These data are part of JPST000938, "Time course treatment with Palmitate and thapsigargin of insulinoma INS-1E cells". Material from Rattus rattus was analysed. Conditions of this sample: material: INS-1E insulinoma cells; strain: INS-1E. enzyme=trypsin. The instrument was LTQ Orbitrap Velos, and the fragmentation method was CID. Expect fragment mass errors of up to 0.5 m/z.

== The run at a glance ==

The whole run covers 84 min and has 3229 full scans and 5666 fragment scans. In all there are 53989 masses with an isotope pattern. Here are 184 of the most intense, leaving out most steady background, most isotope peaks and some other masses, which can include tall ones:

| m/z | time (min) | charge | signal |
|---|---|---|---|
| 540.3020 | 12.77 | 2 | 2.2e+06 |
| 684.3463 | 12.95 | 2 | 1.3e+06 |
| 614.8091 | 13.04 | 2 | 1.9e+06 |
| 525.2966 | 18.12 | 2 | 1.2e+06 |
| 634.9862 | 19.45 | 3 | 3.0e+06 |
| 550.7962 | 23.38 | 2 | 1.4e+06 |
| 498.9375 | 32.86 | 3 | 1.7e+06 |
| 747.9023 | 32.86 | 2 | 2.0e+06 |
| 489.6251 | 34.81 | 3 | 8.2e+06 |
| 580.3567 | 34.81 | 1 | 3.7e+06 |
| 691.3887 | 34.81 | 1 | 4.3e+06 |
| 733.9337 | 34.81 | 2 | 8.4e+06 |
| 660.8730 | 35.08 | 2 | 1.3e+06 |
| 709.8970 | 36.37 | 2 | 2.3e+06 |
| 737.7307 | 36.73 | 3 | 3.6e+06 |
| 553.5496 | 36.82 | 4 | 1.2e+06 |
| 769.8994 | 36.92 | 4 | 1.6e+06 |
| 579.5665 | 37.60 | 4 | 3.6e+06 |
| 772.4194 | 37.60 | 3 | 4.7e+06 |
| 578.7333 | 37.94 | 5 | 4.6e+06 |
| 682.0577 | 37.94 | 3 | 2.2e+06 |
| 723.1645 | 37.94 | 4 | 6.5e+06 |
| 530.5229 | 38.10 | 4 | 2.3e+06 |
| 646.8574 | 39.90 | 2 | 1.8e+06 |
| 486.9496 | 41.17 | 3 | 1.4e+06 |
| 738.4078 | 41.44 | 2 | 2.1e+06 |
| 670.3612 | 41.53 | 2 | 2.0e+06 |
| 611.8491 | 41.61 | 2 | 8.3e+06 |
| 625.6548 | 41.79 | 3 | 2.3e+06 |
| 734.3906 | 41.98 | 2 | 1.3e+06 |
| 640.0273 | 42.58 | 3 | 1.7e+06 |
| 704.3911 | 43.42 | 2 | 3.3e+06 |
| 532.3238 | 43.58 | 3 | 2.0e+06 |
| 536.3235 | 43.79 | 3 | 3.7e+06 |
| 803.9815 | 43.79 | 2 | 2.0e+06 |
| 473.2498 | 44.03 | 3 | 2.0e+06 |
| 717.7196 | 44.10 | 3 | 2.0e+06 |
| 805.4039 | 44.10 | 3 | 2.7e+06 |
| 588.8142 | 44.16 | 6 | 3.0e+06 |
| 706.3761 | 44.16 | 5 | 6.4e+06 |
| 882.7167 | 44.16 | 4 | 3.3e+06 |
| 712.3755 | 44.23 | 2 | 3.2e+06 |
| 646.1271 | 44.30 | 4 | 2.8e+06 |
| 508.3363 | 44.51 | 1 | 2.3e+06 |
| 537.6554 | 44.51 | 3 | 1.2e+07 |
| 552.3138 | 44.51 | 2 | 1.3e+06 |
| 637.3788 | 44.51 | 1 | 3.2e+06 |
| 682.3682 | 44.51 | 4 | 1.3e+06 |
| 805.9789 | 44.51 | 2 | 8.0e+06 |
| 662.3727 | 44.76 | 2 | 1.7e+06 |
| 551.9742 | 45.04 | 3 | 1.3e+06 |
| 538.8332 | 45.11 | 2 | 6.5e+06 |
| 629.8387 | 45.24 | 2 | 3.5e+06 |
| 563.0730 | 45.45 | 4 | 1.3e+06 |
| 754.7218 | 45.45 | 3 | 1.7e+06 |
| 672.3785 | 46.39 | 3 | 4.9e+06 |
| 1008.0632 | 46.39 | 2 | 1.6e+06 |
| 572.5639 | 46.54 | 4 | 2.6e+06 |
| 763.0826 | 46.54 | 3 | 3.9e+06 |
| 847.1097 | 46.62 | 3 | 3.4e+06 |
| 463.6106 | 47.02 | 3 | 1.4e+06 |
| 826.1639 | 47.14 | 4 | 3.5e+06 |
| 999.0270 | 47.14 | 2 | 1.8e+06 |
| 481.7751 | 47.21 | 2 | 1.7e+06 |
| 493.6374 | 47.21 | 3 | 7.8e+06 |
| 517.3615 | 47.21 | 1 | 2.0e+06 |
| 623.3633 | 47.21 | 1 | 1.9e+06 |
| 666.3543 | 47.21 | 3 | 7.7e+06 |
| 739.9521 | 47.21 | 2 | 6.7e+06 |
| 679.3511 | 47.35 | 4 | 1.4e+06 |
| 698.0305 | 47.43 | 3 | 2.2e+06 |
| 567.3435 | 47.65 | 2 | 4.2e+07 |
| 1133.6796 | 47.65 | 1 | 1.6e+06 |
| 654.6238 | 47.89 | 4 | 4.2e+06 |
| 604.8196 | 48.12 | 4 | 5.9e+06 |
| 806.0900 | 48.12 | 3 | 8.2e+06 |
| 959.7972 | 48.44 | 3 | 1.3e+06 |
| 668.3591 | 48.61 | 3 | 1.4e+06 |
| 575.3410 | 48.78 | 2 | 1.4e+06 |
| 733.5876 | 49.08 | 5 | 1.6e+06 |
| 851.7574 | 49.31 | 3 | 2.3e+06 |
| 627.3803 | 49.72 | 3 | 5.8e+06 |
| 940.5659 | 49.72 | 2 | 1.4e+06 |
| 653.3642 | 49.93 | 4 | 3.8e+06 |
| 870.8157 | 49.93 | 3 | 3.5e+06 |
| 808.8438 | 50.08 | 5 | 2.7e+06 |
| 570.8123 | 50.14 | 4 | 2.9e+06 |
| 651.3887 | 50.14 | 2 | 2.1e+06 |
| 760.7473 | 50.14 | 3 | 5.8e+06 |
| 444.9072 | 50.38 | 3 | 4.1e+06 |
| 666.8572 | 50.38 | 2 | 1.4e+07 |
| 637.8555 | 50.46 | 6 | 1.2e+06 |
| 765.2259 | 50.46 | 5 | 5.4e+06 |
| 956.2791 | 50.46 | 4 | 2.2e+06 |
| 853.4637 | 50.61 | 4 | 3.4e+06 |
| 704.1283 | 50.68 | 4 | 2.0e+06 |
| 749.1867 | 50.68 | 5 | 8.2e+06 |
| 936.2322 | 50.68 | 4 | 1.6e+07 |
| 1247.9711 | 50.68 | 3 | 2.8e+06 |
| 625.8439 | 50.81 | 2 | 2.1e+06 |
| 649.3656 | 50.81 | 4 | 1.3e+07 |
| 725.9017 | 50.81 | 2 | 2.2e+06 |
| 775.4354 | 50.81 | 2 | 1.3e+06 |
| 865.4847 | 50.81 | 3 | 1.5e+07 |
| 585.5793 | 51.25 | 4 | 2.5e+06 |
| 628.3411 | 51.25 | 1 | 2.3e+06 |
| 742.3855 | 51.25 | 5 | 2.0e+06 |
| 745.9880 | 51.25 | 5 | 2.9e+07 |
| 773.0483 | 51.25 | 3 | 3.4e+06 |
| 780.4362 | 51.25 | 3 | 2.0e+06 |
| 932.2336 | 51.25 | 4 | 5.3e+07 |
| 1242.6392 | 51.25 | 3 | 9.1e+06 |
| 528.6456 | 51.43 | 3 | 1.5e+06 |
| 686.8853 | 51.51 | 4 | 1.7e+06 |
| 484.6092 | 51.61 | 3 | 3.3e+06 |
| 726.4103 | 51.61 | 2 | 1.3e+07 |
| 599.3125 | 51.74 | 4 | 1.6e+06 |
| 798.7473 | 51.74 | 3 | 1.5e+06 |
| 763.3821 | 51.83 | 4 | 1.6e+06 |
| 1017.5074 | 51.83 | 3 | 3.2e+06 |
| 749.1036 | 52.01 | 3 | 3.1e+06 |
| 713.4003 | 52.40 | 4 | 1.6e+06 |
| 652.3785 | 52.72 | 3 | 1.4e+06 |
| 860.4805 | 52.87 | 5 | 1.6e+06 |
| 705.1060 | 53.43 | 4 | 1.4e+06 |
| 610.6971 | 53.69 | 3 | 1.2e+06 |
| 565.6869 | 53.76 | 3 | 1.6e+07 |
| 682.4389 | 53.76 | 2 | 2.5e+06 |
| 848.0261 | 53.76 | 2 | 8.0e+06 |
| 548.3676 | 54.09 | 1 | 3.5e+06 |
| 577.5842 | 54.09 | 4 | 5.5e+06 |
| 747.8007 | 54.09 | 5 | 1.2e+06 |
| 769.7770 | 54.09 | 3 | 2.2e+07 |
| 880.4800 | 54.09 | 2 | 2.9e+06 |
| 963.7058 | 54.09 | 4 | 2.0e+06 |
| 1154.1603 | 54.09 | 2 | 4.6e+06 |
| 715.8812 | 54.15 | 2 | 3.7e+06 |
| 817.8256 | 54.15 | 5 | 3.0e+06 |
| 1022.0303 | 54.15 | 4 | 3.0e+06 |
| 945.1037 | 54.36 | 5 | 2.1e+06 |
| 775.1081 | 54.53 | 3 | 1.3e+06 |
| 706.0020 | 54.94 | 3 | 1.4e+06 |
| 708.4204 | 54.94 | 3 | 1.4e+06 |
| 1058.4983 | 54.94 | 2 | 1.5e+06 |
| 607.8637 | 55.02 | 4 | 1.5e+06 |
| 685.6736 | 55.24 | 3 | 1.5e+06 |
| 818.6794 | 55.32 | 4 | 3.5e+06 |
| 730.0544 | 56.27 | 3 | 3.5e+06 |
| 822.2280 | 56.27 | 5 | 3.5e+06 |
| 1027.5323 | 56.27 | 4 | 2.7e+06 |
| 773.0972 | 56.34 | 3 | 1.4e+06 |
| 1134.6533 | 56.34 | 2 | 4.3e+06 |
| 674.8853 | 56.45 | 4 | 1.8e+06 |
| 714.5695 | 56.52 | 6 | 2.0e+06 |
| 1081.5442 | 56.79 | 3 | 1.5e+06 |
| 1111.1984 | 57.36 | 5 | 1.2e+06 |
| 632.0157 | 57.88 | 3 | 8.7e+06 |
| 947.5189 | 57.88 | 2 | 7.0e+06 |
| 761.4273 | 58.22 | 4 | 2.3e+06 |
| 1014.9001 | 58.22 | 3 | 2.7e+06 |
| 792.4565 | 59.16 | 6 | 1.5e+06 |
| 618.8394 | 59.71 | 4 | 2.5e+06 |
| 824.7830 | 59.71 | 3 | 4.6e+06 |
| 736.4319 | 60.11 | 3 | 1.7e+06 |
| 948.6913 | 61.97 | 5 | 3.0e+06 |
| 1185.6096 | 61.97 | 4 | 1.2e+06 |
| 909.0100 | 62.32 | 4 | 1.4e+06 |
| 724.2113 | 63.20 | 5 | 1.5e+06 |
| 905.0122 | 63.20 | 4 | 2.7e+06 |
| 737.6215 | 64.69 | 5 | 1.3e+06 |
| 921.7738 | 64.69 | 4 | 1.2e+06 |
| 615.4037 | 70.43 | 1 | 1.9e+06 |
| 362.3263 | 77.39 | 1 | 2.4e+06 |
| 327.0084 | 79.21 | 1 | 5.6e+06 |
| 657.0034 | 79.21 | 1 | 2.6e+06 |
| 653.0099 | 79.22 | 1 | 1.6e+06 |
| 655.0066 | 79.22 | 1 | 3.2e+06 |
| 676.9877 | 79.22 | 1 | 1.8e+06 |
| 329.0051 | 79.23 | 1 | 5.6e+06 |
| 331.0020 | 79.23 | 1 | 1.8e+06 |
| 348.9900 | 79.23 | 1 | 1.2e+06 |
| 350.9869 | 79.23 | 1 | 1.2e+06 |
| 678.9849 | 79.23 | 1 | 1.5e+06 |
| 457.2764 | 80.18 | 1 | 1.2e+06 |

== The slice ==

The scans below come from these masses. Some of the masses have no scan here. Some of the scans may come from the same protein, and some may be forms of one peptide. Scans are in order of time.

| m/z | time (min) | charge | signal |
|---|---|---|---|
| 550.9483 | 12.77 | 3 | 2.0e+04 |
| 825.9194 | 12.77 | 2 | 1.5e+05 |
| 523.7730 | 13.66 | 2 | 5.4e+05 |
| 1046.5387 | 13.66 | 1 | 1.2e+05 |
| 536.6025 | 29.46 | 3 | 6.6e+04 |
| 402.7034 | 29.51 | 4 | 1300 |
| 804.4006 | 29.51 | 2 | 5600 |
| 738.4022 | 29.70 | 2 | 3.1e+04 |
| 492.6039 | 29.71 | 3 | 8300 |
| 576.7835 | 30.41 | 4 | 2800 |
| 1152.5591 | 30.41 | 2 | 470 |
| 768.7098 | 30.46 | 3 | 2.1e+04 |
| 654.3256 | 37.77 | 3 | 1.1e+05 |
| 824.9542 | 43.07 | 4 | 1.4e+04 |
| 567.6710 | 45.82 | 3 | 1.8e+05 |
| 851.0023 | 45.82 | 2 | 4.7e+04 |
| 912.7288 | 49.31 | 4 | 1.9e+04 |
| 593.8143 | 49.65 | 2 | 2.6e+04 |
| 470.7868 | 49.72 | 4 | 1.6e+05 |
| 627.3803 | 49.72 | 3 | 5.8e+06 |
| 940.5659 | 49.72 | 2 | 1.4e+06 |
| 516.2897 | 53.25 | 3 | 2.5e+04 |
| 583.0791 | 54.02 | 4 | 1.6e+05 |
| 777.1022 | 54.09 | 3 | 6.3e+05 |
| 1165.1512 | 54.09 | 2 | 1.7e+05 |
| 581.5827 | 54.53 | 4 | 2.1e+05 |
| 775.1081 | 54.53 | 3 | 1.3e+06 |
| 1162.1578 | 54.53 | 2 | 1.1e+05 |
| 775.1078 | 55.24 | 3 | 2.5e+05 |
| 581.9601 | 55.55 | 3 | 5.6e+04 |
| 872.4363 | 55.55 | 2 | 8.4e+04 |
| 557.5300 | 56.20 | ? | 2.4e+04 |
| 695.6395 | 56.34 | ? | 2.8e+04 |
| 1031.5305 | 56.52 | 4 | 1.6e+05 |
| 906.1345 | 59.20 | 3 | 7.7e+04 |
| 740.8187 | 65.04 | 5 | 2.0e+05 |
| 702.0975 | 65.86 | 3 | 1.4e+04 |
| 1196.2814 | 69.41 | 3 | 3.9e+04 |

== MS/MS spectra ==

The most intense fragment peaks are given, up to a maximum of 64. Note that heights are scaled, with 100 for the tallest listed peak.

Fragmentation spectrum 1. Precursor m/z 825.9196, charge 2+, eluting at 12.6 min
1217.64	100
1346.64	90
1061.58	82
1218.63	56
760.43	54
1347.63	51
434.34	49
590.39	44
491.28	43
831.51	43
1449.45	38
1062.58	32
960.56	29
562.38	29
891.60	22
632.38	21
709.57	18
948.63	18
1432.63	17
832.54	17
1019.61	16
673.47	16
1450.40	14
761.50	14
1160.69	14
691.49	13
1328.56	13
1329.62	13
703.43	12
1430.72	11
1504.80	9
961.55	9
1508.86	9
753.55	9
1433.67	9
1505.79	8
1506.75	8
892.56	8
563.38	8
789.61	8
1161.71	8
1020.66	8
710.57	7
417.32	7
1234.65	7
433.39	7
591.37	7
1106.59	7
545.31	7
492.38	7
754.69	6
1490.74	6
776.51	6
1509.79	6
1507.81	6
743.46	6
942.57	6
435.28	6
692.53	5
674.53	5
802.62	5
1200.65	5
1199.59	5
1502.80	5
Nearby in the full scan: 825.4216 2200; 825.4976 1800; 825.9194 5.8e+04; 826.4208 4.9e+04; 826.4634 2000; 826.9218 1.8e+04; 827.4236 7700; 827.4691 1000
Proposed peptide: [+304.2054]-EGVTEAGASQGGQR (confidence 99%)
Fragment annotation: y4 = 417.32; y5 = 545.31; y6 = 632.38; y7 = 703.43; y8 = 760.43; y9 = 831.51; y10 = 960.56; y11 = 1061.58; y12 = 1160.69; y13 = 1217.64; b1 = 434.34; b2 = 491.28; b3 = 590.39; b4 = 691.49; b6 = 891.60; b7 = 948.63; b8 = 1019.61; b9 = 1106.59; b10 = 1234.65; y8-NH3 = 743.46; y10-H2O = 942.57; y13-H2O = 1199.59; y13-NH3 = 1200.65; b4-H2O = 673.47; b5-H2O = 802.62; a3 = 562.38; b1 M+1 = 435.28; b2 M+1 = 492.38; b3 M+1 = 591.37; b4-H2O M+1 = 674.53; b4 M+1 = 692.53; y8 M+1 = 761.50; y9 M+1 = 832.54; b6 M+1 = 892.56; y10 M+1 = 961.55; b8 M+1 = 1020.66; y11 M+1 = 1062.58; y12 M+1 = 1161.71; y13 M+1 = 1218.63

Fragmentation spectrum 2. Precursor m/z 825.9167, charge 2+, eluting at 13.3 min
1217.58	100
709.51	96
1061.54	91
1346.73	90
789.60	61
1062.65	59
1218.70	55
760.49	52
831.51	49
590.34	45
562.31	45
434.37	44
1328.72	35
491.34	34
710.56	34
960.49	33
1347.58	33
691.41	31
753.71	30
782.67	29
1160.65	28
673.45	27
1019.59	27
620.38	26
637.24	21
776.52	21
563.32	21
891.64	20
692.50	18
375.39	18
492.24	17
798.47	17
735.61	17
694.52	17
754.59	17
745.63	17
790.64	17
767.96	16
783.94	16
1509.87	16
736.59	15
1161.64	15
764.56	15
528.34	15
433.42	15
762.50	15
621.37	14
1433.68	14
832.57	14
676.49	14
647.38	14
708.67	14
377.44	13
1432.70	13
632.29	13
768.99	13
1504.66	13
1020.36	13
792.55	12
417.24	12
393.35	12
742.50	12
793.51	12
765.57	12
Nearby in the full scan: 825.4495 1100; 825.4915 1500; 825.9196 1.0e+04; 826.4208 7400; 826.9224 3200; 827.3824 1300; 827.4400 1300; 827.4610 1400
Same precursor as scan 1. Recurring here: that scan's y4, y6, y8, y9, y10, y11, y12 and y13.
Proposed peptide: [+304.2054]-EGVTEAGASQGGQR (confidence 99%)
Fragment annotation: y4 = 417.24; y6 = 632.29; y8 = 760.49; y9 = 831.51; y10 = 960.49; y11 = 1061.54; y12 = 1160.65; y13 = 1217.58; b1 = 434.37; b2 = 491.34; b3 = 590.34; b4 = 691.41; b6 = 891.64; b8 = 1019.59; y5-NH3 = 528.34; b4-H2O = 673.45; a3 = 562.31; a5 = 792.55; b4 M+1 = 692.50; y9 M+1 = 832.57; y11 M+1 = 1062.65; y12 M+1 = 1161.64; y13 M+1 = 1218.70

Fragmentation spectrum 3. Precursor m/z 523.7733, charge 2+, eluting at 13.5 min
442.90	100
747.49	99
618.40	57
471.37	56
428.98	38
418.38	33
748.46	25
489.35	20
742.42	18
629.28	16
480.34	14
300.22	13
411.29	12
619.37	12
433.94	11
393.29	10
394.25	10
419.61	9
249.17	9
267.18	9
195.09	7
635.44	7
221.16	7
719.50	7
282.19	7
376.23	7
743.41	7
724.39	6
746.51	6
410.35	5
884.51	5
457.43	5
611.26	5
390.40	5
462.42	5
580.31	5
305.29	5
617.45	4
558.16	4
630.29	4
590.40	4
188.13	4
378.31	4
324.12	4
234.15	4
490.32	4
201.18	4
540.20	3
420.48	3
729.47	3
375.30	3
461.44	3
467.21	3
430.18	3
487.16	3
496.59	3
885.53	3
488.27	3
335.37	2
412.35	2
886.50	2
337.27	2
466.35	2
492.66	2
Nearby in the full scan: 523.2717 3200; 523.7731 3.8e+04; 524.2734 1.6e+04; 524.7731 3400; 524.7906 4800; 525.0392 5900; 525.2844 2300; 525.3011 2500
Proposed peptide: [+304.2054]-LAEEHGS (confidence 99%)
Fragment annotation: y3 = 300.22; y5 = 558.16; y6 = 629.28; b1 = 418.38; b2 = 489.35; b3 = 618.40; b4 = 747.49; b5 = 884.51; b5^2+ = 442.90; y3-H2O = 282.19; y5-H2O = 540.20; y6-H2O = 611.26; b4-H2O = 729.47; b5-H2O^2+ = 433.94; a1 = 390.40; a2 = 461.44; a3 = 590.40; b2-H2O or b6^2+ = 471.37; b2 M+1 = 490.32; b3 M+1 = 619.37; y6 M+1 = 630.29; b4 M+1 = 748.46; b5 M+1 = 885.53

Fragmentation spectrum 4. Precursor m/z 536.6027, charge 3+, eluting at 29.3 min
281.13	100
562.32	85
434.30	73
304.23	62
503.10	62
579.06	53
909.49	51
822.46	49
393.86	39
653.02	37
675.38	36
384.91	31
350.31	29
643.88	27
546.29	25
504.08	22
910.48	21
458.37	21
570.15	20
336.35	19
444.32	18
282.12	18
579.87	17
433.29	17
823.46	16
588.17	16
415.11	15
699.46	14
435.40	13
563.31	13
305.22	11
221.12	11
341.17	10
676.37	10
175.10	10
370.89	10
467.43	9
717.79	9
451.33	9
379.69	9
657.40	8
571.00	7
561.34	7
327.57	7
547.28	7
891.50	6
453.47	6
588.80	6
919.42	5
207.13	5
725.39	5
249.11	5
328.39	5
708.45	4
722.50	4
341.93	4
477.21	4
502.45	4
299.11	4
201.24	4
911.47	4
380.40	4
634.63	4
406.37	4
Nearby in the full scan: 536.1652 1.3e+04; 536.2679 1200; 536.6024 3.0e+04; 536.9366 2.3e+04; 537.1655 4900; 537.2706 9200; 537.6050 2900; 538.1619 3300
Proposed peptide: [+304.2054]-EQHSFELEER (confidence 99%)
Fragment annotation: y1 = 175.10; y2 = 304.23; y3 = 433.29; y4 = 546.29; y5 = 675.38; y6 = 822.46; y7 = 909.49; b1 = 434.30; b2 = 562.32; b3 = 699.46; b3^2+ = 350.31; b4^2+ = 393.86; b5^2+ = 467.43; b8^2+ = 653.02; b9^2+ = 717.79; y5-H2O = 657.40; y7-H2O = 891.50; b5-H2O^2+ = 458.37; b8-H2O^2+ = 643.88; b9-H2O^2+ = 708.45; a1 = 406.37; y9^2+ or b7^2+ = 588.17; b1 M+1 = 435.40; y4 M+1 = 547.28; b2 M+1 = 563.31; y5 M+1 = 676.37; y6 M+1 = 823.46; y7 M+1 = 910.48

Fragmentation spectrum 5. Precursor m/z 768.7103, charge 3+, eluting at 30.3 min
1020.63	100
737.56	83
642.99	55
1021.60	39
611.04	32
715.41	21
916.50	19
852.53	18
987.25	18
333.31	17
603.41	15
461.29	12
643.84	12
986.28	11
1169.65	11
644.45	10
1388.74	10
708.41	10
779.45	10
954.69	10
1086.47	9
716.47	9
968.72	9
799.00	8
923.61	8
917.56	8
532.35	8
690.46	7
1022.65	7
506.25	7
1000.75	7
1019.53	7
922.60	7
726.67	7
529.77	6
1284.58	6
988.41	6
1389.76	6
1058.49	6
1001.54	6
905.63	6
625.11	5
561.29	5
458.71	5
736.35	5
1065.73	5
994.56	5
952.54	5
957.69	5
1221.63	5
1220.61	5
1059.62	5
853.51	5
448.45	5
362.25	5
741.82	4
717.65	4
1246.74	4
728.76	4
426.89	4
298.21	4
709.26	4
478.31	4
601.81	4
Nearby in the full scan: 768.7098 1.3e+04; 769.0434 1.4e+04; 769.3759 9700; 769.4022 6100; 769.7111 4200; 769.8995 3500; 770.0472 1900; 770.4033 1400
Proposed peptide: [+304.2054]-GVAASTNDPEAAHAM[+15.9949]LDSAR (confidence 99%)
Fragment annotation: y3 = 333.31; y5 = 561.29; y6 = 708.41; y7 = 779.45; y8 = 916.50; y10 = 1058.49; y10^2+ = 529.77; y12 = 1284.58; y12^2+ = 642.99; y18^2+ = 922.60; b1 = 362.25; b2 = 461.29; b3 = 532.35; b4 = 603.41; b5 = 690.46; b7 = 905.63; b8 = 1020.63; b10 = 1246.74; b12 = 1388.74; b19^2+ = 1065.73; b14^2+ or y15-H2O^2+ = 799.00; y6 M+1 = 709.26; y8 M+1 = 917.56; b8 M+1 = 1021.60; y10 M+1 = 1059.62; b12 M+1 = 1389.76

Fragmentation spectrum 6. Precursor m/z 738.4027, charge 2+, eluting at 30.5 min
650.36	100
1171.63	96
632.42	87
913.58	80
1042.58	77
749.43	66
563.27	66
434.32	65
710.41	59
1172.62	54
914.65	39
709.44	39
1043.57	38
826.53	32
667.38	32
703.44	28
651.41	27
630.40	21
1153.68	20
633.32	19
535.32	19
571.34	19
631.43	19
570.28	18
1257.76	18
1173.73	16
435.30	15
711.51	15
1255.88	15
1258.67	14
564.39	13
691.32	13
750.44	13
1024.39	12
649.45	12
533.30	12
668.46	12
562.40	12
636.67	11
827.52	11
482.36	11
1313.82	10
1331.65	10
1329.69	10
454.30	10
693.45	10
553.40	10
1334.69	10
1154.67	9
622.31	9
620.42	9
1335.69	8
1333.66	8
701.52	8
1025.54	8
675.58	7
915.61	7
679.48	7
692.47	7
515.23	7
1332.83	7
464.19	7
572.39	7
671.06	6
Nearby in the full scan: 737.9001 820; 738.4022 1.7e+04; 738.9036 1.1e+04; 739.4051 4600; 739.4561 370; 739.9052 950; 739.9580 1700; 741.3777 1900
Proposed peptide: [+304.2054]-EESVPPSSIAR (confidence 99%)
Fragment annotation: y5 = 533.30; y6 = 630.40; y8 = 826.53; y9 = 913.58; y10 = 1042.58; b1 = 434.32; b2 = 563.27; b3 = 650.36; b4 = 749.43; y5-H2O = 515.23; y7-NH3 = 710.41; b3-H2O = 632.42; a2 = 535.32; a3 = 622.31; b1 M+1 = 435.30; b2 M+1 = 564.39; b3-H2O M+1 = 633.32; b3 M+1 = 651.41; y7-NH3 M+1 = 711.51; b4 M+1 = 750.44; y8 M+1 = 827.52; y9 M+1 = 914.65; y10 M+1 = 1043.57

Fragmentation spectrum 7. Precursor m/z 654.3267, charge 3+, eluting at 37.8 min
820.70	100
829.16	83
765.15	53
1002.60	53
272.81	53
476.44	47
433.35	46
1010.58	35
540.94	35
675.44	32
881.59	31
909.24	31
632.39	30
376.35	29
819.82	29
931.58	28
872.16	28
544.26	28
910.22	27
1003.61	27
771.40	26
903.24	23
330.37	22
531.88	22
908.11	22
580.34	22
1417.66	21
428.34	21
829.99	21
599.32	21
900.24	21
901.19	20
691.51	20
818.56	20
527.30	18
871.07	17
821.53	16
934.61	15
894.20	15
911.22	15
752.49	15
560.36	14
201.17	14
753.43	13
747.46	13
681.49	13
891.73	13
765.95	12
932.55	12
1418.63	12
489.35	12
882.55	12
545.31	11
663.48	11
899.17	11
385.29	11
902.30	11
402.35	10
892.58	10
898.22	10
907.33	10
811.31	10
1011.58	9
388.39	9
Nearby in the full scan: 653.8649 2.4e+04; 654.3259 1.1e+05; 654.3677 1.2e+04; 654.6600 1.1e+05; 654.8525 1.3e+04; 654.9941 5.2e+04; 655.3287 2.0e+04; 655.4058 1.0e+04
Proposed peptide: [+304.2054]-QFTAEEYEDVNRR (confidence 99%)
Fragment annotation: y4 = 544.26; y4^2+ = 272.81; y5^2+ = 330.37; y7^2+ = 476.44; y8^2+ = 540.94; y11^2+ = 691.51; y12^2+ = 765.15; b1 = 433.35; b2 = 580.34; b3 = 681.49; b4 = 752.49; b5 = 881.59; b6 = 1010.58; b9 = 1417.66; b12^2+ = 894.20; y3-NH3 = 428.34; y4-NH3 = 527.30; b3-H2O = 663.48; y4 M+1 = 545.31; b5 M+1 = 882.55; b6 M+1 = 1011.58; b9 M+1 = 1418.63

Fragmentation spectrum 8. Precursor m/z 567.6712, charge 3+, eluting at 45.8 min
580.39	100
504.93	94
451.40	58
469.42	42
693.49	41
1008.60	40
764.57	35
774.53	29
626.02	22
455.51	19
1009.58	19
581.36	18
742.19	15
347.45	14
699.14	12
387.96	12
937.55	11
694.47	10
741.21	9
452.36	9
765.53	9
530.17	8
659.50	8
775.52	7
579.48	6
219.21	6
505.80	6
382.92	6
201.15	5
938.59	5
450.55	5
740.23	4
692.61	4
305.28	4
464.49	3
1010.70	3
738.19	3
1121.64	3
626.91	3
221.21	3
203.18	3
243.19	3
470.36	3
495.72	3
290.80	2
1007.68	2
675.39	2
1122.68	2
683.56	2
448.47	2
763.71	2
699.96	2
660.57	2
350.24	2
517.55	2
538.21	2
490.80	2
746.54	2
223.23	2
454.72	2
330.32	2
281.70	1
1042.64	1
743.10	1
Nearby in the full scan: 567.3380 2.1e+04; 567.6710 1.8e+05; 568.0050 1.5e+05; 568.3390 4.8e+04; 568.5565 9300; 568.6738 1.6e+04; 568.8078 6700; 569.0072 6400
Proposed peptide: [+42.0106]-ALK[+304.2054]DYAIEK[+304.2054] (confidence 99%)
Fragment annotation: y1 = 451.40; y2 = 580.39; y2^2+ = 290.80; y3 = 693.49; y3^2+ = 347.45; y4 = 764.57; y4^2+ = 382.92; y5^2+ = 464.49; y6 = 1042.64; y7^2+ = 738.19; y8^3+ = 530.17; b3 = 659.50; b4 = 774.53; b4^2+ = 387.96; b5 = 937.55; b5^2+ = 469.42; b6 = 1008.60; b6^2+ = 504.93; b7 = 1121.64; b8^2+ = 626.02; y3-H2O = 675.39; y5-H2O^2+ = 455.51; y1 M+1 = 452.36; y2 M+1 = 581.36; b3 M+1 = 660.57; y3 M+1 = 694.47; y4 M+1 = 765.53; b4 M+1 = 775.52; b5 M+1 = 938.59; b6 M+1 = 1009.58; b7 M+1 = 1122.68

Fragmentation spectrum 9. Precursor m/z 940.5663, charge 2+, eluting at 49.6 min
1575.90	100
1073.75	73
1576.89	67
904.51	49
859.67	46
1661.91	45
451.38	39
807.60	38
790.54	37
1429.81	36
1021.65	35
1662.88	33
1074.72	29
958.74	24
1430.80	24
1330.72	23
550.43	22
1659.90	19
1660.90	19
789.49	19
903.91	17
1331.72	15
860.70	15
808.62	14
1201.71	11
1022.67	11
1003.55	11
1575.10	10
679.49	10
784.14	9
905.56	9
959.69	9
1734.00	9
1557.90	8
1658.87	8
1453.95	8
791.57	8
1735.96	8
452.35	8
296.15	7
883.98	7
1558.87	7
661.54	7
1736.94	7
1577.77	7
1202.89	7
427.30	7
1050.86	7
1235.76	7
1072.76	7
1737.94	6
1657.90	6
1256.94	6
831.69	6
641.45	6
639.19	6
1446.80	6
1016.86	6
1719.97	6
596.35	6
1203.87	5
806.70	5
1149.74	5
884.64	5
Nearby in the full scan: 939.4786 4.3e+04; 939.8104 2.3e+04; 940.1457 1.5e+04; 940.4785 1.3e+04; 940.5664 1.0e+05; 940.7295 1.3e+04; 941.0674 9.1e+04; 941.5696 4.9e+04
Proposed peptide: [+42.0106]-ASLLK[+304.2054]VDQEVK[+304.2054] (confidence 99%)
Fragment annotation: y1 = 451.38; y2 = 550.43; y3 = 679.49; y4 = 807.60; y6 = 1021.65; y7 = 1453.95; y8^2+ = 784.14; y10^2+ = 883.98; b4 = 427.30; b5 = 859.67; b6 = 958.74; b7 = 1073.75; b8 = 1201.71; b9 = 1330.72; b10 = 1429.81; y3-H2O = 661.54; y4-H2O = 789.49; y4-NH3 = 790.54; y6-H2O = 1003.55; b3-H2O = 296.15; y1 M+1 = 452.35; y4-NH3 M+1 = 791.57; y4 M+1 = 808.62; b5 M+1 = 860.70; b6 M+1 = 959.69; y6 M+1 = 1022.67; b7 M+1 = 1074.72; b8 M+1 = 1202.89; b9 M+1 = 1331.72; b10 M+1 = 1430.80

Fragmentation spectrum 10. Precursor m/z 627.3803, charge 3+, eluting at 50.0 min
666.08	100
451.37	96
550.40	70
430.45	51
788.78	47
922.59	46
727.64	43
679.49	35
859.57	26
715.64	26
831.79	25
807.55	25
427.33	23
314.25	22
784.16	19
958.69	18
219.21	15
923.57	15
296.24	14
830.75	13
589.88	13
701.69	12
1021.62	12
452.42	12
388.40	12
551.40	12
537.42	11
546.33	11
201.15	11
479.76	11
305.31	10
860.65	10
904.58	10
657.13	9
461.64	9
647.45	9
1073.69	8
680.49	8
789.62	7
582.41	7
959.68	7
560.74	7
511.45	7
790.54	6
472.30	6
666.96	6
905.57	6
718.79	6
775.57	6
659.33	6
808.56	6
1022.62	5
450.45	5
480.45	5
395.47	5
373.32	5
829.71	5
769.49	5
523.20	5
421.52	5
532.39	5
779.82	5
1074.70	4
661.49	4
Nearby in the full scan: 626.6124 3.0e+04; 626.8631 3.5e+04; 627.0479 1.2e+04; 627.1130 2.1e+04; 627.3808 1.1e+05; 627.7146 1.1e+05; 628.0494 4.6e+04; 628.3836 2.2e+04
The same neutral mass as scan 9, at another charge and at about the same time. Recurring here: that scan's b6, b7, y1, y2, y3, y4, y6 and y8^2+.
Proposed peptide: [+42.0106]-ASLLK[+304.2054]VDQEVK[+304.2054] (confidence 99%)
Fragment annotation: y1 = 451.37; y2 = 550.40; y3 = 679.49; y4 = 807.55; y5 = 922.59; y5^2+ = 461.64; y6 = 1021.62; y6^2+ = 511.45; y7^2+ = 727.64; y8^2+ = 784.16; y10^3+ = 589.88; b2 = 201.15; b3 = 314.25; b4 = 427.33; b5 = 859.57; b5^2+ = 430.45; b6 = 958.69; b7 = 1073.69; b7^2+ = 537.42; b9^2+ = 666.08; b10^2+ = 715.64; y2-H2O = 532.39; y3-H2O = 661.49; y5-H2O = 904.58; y9-H2O^2+ = 831.79; b3-H2O = 296.24; b5-H2O^2+ = 421.52; b9-H2O^2+ = 657.13; y1 M+1 = 452.42; y2 M+1 = 551.40; y3 M+1 = 680.49; y4 M+1 = 808.56; b5 M+1 = 860.65; y5 M+1 = 923.57; b6 M+1 = 959.68; y6 M+1 = 1022.62; b7 M+1 = 1074.70

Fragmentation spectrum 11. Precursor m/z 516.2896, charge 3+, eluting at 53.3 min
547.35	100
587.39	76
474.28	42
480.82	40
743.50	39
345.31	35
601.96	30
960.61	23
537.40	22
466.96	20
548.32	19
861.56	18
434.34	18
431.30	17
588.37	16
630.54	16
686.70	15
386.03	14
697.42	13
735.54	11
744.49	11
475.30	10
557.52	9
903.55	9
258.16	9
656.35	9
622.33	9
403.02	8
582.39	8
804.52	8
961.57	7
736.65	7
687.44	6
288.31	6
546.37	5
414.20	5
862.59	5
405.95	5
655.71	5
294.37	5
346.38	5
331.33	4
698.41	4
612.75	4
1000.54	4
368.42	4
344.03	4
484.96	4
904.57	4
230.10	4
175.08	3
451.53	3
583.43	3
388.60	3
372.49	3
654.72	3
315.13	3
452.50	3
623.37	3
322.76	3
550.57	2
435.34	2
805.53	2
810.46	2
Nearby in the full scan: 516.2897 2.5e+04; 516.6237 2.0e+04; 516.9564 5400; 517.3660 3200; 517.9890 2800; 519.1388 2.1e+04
Proposed peptide: [+304.2054]-ELPC[+57.0215]GVLEGLR (confidence 99%)
Fragment annotation: y2 = 288.31; y3 = 345.31; y4 = 474.28; y5 = 587.39; y5^2+ = 294.37; y6^2+ = 344.03; y7 = 743.50; y7^2+ = 372.49; y8 = 903.55; y9 = 1000.54; y10^2+ = 557.52; b1 = 434.34; b2 = 547.35; b4 = 804.52; b4^2+ = 403.02; b5 = 861.56; b5^2+ = 431.30; b6 = 960.61; b6^2+ = 480.82; b7^2+ = 537.40; b8^2+ = 601.96; b9^2+ = 630.54; b1 M+1 = 435.34; y4 M+1 = 475.30; b2 M+1 = 548.32; y5 M+1 = 588.37; y7 M+1 = 744.49; b4 M+1 = 805.53; b5 M+1 = 862.59; y8 M+1 = 904.57; b6 M+1 = 961.57

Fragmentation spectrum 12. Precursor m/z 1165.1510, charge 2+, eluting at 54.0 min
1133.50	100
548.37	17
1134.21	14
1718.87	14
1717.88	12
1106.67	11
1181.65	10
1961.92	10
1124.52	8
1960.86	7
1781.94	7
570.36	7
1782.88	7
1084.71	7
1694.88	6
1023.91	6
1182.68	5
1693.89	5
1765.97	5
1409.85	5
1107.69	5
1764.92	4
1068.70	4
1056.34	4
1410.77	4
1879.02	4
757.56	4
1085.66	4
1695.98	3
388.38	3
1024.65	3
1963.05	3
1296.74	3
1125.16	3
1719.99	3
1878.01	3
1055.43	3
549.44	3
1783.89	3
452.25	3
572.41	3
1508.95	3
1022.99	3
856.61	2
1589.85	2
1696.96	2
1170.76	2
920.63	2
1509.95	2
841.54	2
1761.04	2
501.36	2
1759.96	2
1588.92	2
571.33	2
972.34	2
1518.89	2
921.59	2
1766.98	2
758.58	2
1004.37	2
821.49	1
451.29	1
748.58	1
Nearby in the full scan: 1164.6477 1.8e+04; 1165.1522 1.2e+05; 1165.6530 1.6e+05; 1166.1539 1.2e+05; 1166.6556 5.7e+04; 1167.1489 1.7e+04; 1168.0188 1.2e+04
Proposed peptide: [+304.2054]-M[+15.9949]IAGQVLDINLAAEPK[+304.2054] with a sodium ion in place of a proton (+21.982 Da); the site is not settled (confidence 40%)
Fragment annotation: y1 = 451.29; y2 = 548.37; y5 = 841.54; y7 = 1068.70; y8 = 1181.65; y9 = 1296.74; y10 = 1409.85; y11 = 1508.95; y13 = 1693.89; y15 = 1878.01; b1 = 452.25; b5 = 821.49; b6 = 920.63; b14 = 1781.94; b15 = 1879.02; y2 M+1 = 549.44; b6 M+1 = 921.59; y8 M+1 = 1182.68; y10 M+1 = 1410.77; y11 M+1 = 1509.95; y13 M+1 = 1694.88; b14 M+1 = 1782.88

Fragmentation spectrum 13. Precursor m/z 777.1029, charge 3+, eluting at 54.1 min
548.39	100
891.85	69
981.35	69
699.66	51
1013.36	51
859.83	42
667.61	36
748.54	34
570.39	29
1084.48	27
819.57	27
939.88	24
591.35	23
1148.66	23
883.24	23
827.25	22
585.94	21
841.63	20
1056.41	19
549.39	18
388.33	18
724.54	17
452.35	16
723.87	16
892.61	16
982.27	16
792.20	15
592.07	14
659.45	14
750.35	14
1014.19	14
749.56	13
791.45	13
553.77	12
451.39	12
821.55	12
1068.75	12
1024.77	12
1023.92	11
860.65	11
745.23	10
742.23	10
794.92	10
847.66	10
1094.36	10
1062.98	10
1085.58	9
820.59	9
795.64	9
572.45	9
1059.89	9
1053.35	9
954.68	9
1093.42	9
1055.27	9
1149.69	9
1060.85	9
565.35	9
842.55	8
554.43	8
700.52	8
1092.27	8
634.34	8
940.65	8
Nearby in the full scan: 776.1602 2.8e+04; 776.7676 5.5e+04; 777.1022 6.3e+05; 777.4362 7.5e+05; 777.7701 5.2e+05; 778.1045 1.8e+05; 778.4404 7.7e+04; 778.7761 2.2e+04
Proposed peptide: unknown

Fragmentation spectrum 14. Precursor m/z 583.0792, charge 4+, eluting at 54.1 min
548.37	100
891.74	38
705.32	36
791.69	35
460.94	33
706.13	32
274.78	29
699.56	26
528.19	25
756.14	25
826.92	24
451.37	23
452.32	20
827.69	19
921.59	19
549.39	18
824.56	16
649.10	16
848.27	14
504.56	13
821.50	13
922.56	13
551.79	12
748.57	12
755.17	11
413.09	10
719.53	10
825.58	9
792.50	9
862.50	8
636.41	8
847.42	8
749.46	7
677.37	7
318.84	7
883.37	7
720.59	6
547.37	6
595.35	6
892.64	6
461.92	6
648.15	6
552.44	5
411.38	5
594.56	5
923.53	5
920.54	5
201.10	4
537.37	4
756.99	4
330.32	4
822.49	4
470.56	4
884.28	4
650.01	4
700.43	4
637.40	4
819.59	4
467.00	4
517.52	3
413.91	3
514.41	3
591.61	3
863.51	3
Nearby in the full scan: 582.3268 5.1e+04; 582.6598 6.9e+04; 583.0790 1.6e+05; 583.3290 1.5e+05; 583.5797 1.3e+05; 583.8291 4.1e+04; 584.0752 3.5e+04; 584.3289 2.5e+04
Proposed peptide: [+304.2054]-M[+15.9949]IAGQVLDINLAAEPK[+304.2054], carrying a sodium ion in place of a proton (+21.982 Da) at an undetermined site (confidence 90%)
Fragment annotation: y1 = 451.37; y2 = 548.37; y2^2+ = 274.78; y3 = 677.37; y4 = 748.57; y5 = 819.59; y9^2+ = 649.10; y10^2+ = 705.32; y11^2+ = 755.17; y13^2+ = 847.42; b3 = 636.41; b5 = 821.50; b6 = 920.54; b6^2+ = 460.94; b10^2+ = 699.56; b11^2+ = 756.14; b12^2+ = 791.69; b13^2+ = 826.92; b14^2+ = 891.74; b2-H2O = 547.37; a2 = 537.37; y2 M+1 = 549.39; b3 M+1 = 637.40; y4 M+1 = 749.46; b5 M+1 = 822.49

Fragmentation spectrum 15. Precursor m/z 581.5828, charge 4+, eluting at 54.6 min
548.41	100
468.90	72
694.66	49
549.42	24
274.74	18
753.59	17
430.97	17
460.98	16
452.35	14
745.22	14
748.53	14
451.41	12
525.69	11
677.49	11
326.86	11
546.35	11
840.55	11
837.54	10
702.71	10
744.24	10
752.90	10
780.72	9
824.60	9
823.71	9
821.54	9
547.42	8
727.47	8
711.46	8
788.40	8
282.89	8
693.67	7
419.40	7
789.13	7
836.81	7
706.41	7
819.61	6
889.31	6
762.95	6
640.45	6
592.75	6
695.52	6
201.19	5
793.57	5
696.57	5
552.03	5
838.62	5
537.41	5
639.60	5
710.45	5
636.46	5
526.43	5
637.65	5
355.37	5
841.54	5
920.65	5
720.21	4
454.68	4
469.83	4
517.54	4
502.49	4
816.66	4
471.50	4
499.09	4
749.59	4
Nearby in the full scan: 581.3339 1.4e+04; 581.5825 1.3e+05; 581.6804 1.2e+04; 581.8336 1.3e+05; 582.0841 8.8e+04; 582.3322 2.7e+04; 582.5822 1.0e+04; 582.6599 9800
Compared with scan 14, this peptide measures about 5.99 Da lighter. Recurring here: that scan's y1, y2, y2^2+, y3, y4 and y5. Moved by the same mass, divided by the ion's charge: that scan's b11^2+ to 752.90.
Proposed peptide: [+304.2054]-M[+31.9898]IAGQVLDINLAAEPK[+304.2054] (confidence 85%)
Fragment annotation: y1 = 451.41; y2 = 548.41; y2^2+ = 274.74; y3 = 677.49; y4 = 748.53; y5 = 819.61; y10^2+ = 694.66; b3^2+ = 326.86; b5 = 837.54; b6^2+ = 468.90; b11^2+ = 752.90; y11^2+ or b11-H2O^2+ = 744.24; y2 M+1 = 549.42; y4 M+1 = 749.59; b5 M+1 = 838.62

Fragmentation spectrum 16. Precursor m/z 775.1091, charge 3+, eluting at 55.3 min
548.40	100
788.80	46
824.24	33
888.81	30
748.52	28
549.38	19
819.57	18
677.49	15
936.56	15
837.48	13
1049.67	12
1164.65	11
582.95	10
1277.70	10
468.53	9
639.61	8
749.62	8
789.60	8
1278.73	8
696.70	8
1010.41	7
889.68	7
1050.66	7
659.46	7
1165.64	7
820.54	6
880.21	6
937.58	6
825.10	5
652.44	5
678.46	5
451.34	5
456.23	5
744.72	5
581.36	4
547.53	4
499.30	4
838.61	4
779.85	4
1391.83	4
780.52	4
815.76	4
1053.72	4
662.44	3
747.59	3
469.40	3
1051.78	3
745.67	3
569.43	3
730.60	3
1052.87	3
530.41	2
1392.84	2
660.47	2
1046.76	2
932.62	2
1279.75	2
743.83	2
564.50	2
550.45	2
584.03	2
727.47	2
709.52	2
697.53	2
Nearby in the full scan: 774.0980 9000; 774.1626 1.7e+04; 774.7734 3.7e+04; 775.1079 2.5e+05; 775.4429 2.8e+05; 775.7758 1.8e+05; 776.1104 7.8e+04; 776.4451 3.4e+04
Same neutral mass as scan 15, in a different charge state. The peaks in common include scan 15's b5, y1, y2, y3, y4 and y5.
Proposed peptide: [+304.2054]-M[+31.9898]IAGQVLDINLAAEPK[+304.2054] (confidence 75%)
Fragment annotation: y1 = 451.34; y2 = 548.40; y3 = 677.49; y4 = 748.52; y5 = 819.57; y6 = 932.62; y7 = 1046.76; b2 = 581.36; b3 = 652.44; b4 = 709.52; b5 = 837.48; b6 = 936.56; b7 = 1049.67; b8 = 1164.65; b8^2+ = 582.95; b9 = 1277.70; b9^2+ = 639.61; b10 = 1391.83; b12^2+ = 788.80; b13^2+ = 824.24; b14^2+ = 888.81; y2-H2O = 530.41; y3-H2O = 659.46; y2 M+1 = 549.38; y3 M+1 = 678.46; y4 M+1 = 749.62; b5 M+1 = 838.61; b6 M+1 = 937.58; b7 M+1 = 1050.66; b8 M+1 = 1165.64; b9 M+1 = 1278.73; b10 M+1 = 1392.84

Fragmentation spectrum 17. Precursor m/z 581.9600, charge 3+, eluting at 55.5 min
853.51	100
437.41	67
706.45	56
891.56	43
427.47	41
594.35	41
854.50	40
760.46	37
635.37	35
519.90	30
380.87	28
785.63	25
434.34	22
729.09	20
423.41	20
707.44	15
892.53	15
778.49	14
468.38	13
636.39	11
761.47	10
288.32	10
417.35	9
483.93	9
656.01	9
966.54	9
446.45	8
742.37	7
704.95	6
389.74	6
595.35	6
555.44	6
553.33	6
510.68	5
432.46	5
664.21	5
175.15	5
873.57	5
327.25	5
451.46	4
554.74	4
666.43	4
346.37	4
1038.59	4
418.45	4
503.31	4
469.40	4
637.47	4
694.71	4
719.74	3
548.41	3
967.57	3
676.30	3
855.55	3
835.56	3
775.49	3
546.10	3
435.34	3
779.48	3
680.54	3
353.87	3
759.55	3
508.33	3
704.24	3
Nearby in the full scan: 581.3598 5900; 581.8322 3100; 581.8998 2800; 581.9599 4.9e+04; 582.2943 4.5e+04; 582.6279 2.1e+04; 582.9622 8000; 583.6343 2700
Proposed peptide: [+304.2054]-EC[+57.0215]PSIFAW[+31.9898]EIR (confidence 90%)
Fragment annotation: y1 = 175.15; y2 = 288.32; y3 = 417.35; y4 = 635.37; y5 = 706.45; y5^2+ = 353.87; y6 = 853.51; y6^2+ = 427.47; y7 = 966.54; y7^2+ = 483.93; y10^2+ = 656.01; b1 = 434.34; b2 = 594.35; b4 = 778.49; b5 = 891.56; b5^2+ = 446.45; b6 = 1038.59; b6^2+ = 519.90; b7^2+ = 555.44; b9^2+ = 729.09; b10^2+ = 785.63; b4-H2O = 760.46; b5-H2O = 873.57; b5-H2O^2+ = 437.41; b1 M+1 = 435.34; b2 M+1 = 595.35; y4 M+1 = 636.39; y5 M+1 = 707.44; b4-H2O M+1 = 761.47; b4 M+1 = 779.48; y6 M+1 = 854.50; b5 M+1 = 892.53; y7 M+1 = 967.57

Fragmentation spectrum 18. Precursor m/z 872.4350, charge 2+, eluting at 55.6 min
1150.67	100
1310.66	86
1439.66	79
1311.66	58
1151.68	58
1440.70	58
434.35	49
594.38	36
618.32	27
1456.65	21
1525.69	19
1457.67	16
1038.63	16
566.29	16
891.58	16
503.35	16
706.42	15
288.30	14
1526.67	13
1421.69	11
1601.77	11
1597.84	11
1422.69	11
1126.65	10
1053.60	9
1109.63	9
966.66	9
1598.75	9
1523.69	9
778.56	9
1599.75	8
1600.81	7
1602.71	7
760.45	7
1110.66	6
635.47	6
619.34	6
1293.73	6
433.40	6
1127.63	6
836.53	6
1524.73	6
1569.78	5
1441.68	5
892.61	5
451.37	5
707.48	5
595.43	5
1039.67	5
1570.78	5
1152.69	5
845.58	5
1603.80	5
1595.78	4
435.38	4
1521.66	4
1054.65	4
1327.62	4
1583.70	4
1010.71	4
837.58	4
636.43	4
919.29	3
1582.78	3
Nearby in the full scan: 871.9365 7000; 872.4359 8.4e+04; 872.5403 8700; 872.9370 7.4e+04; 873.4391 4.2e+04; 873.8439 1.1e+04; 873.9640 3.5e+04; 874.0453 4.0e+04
Same neutral mass as scan 17, in a different charge state and at about the same time. The peaks in common include scan 17's b2, b4, b5, b6, y2, y4, y5 and y7.
Proposed peptide: [+304.2054]-EC[+57.0215]PSIFAW[+31.9898]EIR (confidence 90%)
Fragment annotation: y2 = 288.30; y4 = 635.47; y5 = 706.42; y7 = 966.66; y8 = 1053.60; y9 = 1150.67; y10 = 1310.66; b1 = 434.35; b2 = 594.38; b4 = 778.56; b5 = 891.58; b6 = 1038.63; b7 = 1109.63; b8 = 1327.62; b9 = 1456.65; b10 = 1569.78; y4-NH3 = 618.32; y6-NH3 = 836.53; y10-NH3 = 1293.73; b4-H2O = 760.45; a2 = 566.29; a6 = 1010.71; b1 M+1 = 435.38; b2 M+1 = 595.43; y4-NH3 M+1 = 619.34; y5 M+1 = 707.48; y6-NH3 M+1 = 837.58; b5 M+1 = 892.61; b6 M+1 = 1039.67; y8 M+1 = 1054.65; b7 M+1 = 1110.66; y9 M+1 = 1151.68; y10 M+1 = 1311.66; b9 M+1 = 1457.67; b10 M+1 = 1570.78

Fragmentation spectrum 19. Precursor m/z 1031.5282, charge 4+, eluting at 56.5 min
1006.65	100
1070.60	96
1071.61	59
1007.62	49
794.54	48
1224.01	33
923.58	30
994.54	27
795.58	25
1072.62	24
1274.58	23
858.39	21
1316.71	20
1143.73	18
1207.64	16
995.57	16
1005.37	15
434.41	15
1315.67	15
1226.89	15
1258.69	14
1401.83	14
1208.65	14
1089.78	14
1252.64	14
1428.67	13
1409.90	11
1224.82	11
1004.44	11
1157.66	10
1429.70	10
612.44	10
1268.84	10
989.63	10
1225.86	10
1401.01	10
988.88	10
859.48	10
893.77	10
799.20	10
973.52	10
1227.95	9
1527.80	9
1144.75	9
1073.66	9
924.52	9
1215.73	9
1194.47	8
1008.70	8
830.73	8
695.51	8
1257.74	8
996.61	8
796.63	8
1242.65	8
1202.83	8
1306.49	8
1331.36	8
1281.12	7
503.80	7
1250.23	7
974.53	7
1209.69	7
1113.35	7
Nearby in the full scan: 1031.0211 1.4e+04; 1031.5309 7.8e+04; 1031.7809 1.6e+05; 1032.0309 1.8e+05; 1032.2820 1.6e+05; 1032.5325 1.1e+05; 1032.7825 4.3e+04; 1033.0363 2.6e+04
Proposed peptide: not identified

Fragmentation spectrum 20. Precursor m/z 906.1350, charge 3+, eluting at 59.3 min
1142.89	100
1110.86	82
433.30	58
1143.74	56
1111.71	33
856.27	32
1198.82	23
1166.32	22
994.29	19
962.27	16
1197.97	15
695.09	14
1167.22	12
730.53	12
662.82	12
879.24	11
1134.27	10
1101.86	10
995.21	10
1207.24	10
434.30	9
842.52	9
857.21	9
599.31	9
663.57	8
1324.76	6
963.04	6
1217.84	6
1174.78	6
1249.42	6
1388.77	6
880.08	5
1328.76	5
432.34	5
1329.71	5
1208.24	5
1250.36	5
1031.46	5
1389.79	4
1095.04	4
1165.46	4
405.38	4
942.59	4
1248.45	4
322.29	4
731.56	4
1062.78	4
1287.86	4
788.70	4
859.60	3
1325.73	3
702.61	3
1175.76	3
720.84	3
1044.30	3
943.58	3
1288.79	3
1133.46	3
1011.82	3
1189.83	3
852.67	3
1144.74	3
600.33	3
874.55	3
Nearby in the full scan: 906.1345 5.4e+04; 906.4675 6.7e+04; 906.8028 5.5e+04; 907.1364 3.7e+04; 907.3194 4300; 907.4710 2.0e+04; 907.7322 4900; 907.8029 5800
Proposed peptide: [+304.2054]-QPTVPDSLADYITAAYVEM[+15.9949]RR (confidence 90%)
Fragment annotation: y11 = 1388.77; y11^2+ = 695.09; y17^2+ = 994.29; b1 = 433.30; b4 = 730.53; b6 = 942.59; b10 = 1328.76; y15-H2O^2+ = 879.24; a1 = 405.38; y20^2+ or b8 = 1142.89; b1 M+1 = 434.30; b4 M+1 = 731.56; b6 M+1 = 943.58; b10 M+1 = 1329.71; y11 M+1 = 1389.79

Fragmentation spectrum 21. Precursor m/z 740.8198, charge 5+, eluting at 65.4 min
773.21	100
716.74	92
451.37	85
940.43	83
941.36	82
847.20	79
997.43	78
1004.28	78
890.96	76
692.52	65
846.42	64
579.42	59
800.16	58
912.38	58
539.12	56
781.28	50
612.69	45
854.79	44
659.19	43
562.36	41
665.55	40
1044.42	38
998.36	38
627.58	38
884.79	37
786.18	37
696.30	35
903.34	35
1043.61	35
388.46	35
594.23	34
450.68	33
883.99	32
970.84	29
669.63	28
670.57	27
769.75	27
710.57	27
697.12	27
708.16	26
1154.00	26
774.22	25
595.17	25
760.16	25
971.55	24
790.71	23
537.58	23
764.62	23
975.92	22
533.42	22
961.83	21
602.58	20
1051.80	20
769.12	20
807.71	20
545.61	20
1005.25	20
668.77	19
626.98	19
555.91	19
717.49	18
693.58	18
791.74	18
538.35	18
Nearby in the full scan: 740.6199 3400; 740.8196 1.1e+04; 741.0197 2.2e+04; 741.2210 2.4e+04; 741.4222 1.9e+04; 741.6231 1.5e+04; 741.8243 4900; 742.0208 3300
Proposed peptide: no peptide assigned

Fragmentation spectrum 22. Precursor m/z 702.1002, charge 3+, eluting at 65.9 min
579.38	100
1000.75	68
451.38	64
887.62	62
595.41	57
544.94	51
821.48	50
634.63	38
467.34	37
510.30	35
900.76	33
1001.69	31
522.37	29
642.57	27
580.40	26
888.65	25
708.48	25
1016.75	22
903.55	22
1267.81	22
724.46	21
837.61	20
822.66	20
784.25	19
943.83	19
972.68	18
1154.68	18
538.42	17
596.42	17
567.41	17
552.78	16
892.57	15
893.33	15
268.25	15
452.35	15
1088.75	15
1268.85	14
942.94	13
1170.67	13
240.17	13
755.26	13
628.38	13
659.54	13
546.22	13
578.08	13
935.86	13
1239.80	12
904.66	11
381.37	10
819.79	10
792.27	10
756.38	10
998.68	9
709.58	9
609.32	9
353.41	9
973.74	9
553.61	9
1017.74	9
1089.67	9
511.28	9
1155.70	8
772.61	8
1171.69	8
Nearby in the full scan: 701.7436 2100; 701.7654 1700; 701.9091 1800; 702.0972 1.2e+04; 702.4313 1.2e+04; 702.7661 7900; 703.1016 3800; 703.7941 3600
Proposed peptide: no confident match

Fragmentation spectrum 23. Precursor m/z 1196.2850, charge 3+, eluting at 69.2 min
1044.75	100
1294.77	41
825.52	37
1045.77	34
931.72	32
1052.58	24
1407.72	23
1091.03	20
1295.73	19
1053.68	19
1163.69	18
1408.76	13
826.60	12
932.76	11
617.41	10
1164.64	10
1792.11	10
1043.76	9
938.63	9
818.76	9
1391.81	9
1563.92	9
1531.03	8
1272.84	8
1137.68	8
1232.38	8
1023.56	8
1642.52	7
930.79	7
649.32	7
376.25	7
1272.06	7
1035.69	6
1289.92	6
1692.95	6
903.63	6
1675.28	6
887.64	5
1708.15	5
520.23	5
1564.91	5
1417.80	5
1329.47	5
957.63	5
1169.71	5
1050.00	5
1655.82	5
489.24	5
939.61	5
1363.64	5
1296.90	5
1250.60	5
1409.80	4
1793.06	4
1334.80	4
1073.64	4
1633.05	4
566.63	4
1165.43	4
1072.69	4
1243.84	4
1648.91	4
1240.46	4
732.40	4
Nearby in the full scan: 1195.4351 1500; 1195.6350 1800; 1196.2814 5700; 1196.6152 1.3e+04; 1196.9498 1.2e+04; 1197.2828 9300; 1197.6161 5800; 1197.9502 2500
Proposed peptide: [+304.2054]-ALQSNILPFC[+57.0215]DEVM[+15.9949]QLLLENLGNENVHR (confidence 90%)
Fragment annotation: y7 = 825.52; y8 = 938.63; y9 = 1052.58; y11 = 1294.77; y12 = 1407.72; y14 = 1648.91; b3 = 617.41; b5 = 818.76; b6 = 931.72; b7 = 1044.75; b11 = 1563.92; b12 = 1692.95; b13 = 1792.11; b16^2+ = 1091.03; y9-NH3 = 1035.69; y10-H2O = 1163.69; a6 = 903.63; y7 M+1 = 826.60; b6 M+1 = 932.76; y8 M+1 = 939.61; b7 M+1 = 1045.77; y9 M+1 = 1053.68; y11 M+1 = 1295.73; y12 M+1 = 1408.76; b11 M+1 = 1564.91; b13 M+1 = 1793.06

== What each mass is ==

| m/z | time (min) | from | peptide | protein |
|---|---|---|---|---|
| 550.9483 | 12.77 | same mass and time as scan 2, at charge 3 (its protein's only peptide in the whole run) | [+304.2054]-EGVTEAGASQGGQR | Arfip1 (rests on one peptide) |
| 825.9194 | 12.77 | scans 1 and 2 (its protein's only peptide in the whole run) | [+304.2054]-EGVTEAGASQGGQR | Arfip1 (rests on one peptide) |
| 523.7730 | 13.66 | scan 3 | [+304.2054]-LAEEHGS | Atp5f1b |
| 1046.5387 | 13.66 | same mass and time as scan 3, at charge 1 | [+304.2054]-LAEEHGS | Atp5f1b |
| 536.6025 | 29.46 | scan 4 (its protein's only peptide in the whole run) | [+304.2054]-EQHSFELEER | Atl3 (rests on one peptide) |
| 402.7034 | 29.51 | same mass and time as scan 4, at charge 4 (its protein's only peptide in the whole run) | [+304.2054]-EQHSFELEER | Atl3 (rests on one peptide) |
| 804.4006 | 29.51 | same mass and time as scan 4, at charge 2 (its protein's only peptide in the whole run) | [+304.2054]-EQHSFELEER | Atl3 (rests on one peptide) |
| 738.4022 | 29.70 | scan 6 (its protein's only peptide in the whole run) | [+304.2054]-EESVPPSSIAR | Gtpbp4 (rests on one peptide) |
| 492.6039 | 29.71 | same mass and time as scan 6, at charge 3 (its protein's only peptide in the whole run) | [+304.2054]-EESVPPSSIAR | Gtpbp4 (rests on one peptide) |
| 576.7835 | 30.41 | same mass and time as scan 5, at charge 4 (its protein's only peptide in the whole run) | [+304.2054]-GVAASTNDPEAAHAM[+15.9949]LDSAR | Tln2 (rests on one peptide) |
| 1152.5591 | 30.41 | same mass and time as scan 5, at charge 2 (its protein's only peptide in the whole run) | [+304.2054]-GVAASTNDPEAAHAM[+15.9949]LDSAR | Tln2 (rests on one peptide) |
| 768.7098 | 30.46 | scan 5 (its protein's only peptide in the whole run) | [+304.2054]-GVAASTNDPEAAHAM[+15.9949]LDSAR | Tln2 (rests on one peptide) |
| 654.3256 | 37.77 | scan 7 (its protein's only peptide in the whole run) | [+304.2054]-QFTAEEYEDVNRR | Atp11b (rests on one peptide) |
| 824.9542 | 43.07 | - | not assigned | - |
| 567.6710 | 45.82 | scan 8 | [+42.0106]-ALK[+304.2054]DYAIEK[+304.2054] | Mcm7 |
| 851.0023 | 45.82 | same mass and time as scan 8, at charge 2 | [+42.0106]-ALK[+304.2054]DYAIEK[+304.2054] | Mcm7 |
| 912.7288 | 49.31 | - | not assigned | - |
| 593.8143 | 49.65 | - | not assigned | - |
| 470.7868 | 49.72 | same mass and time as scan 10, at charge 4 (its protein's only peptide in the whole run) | [+42.0106]-ASLLK[+304.2054]VDQEVK[+304.2054] | Psme3 (rests on one peptide) |
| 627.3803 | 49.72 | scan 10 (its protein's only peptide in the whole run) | [+42.0106]-ASLLK[+304.2054]VDQEVK[+304.2054] | Psme3 (rests on one peptide) |
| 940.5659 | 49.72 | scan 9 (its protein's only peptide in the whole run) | [+42.0106]-ASLLK[+304.2054]VDQEVK[+304.2054] | Psme3 (rests on one peptide) |
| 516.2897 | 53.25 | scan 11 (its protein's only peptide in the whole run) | [+304.2054]-ELPC[+57.0215]GVLEGLR | Sapcd2 (rests on one peptide) |
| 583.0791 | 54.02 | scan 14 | [+304.2054]-M[+15.9949]IAGQVLDINLAAEPK[+304.2054] with a sodium ion in place of a proton (+21.982 Da) (unlocalised) | Hnrnpc |
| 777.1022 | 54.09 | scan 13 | not assigned | - |
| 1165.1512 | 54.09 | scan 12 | [+304.2054]-M[+15.9949]IAGQVLDINLAAEPK[+304.2054] with a sodium ion in place of a proton (+21.982 Da) (unlocalised) (only a guess) | Hnrnpc, if the peptide is right |
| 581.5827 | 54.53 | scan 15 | [+304.2054]-M[+31.9898]IAGQVLDINLAAEPK[+304.2054] | Hnrnpc |
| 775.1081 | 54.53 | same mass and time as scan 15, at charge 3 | [+304.2054]-M[+31.9898]IAGQVLDINLAAEPK[+304.2054] | Hnrnpc |
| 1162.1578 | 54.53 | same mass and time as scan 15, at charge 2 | [+304.2054]-M[+31.9898]IAGQVLDINLAAEPK[+304.2054] | Hnrnpc |
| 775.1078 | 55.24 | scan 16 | [+304.2054]-M[+31.9898]IAGQVLDINLAAEPK[+304.2054] (uncertain) | Hnrnpc, if the peptide is right |
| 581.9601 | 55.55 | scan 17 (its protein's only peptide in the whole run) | [+304.2054]-EC[+57.0215]PSIFAW[+31.9898]EIR | Pax6 (rests on one peptide) |
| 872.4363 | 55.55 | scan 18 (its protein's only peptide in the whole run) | [+304.2054]-EC[+57.0215]PSIFAW[+31.9898]EIR | Pax6 (rests on one peptide) |
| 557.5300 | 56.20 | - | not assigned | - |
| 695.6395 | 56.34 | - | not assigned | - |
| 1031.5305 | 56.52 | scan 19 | not assigned | - |
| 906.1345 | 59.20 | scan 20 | [+304.2054]-QPTVPDSLADYITAAYVEM[+15.9949]RR | Mcm7 |
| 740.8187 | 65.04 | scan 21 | not assigned | - |
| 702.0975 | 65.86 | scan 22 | not assigned | - |
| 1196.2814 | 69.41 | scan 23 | [+304.2054]-ALQSNILPFC[+57.0215]DEVM[+15.9949]QLLLENLGNENVHR | Kpnb1 |

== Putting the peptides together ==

- Scans 8 and 20: 2 peptides of DNA replication licensing factor MCM7 (Mcm7, A6KSS8, Rattus norvegicus). These scans cover residues 2-10 and 570-590 of its 719 residues.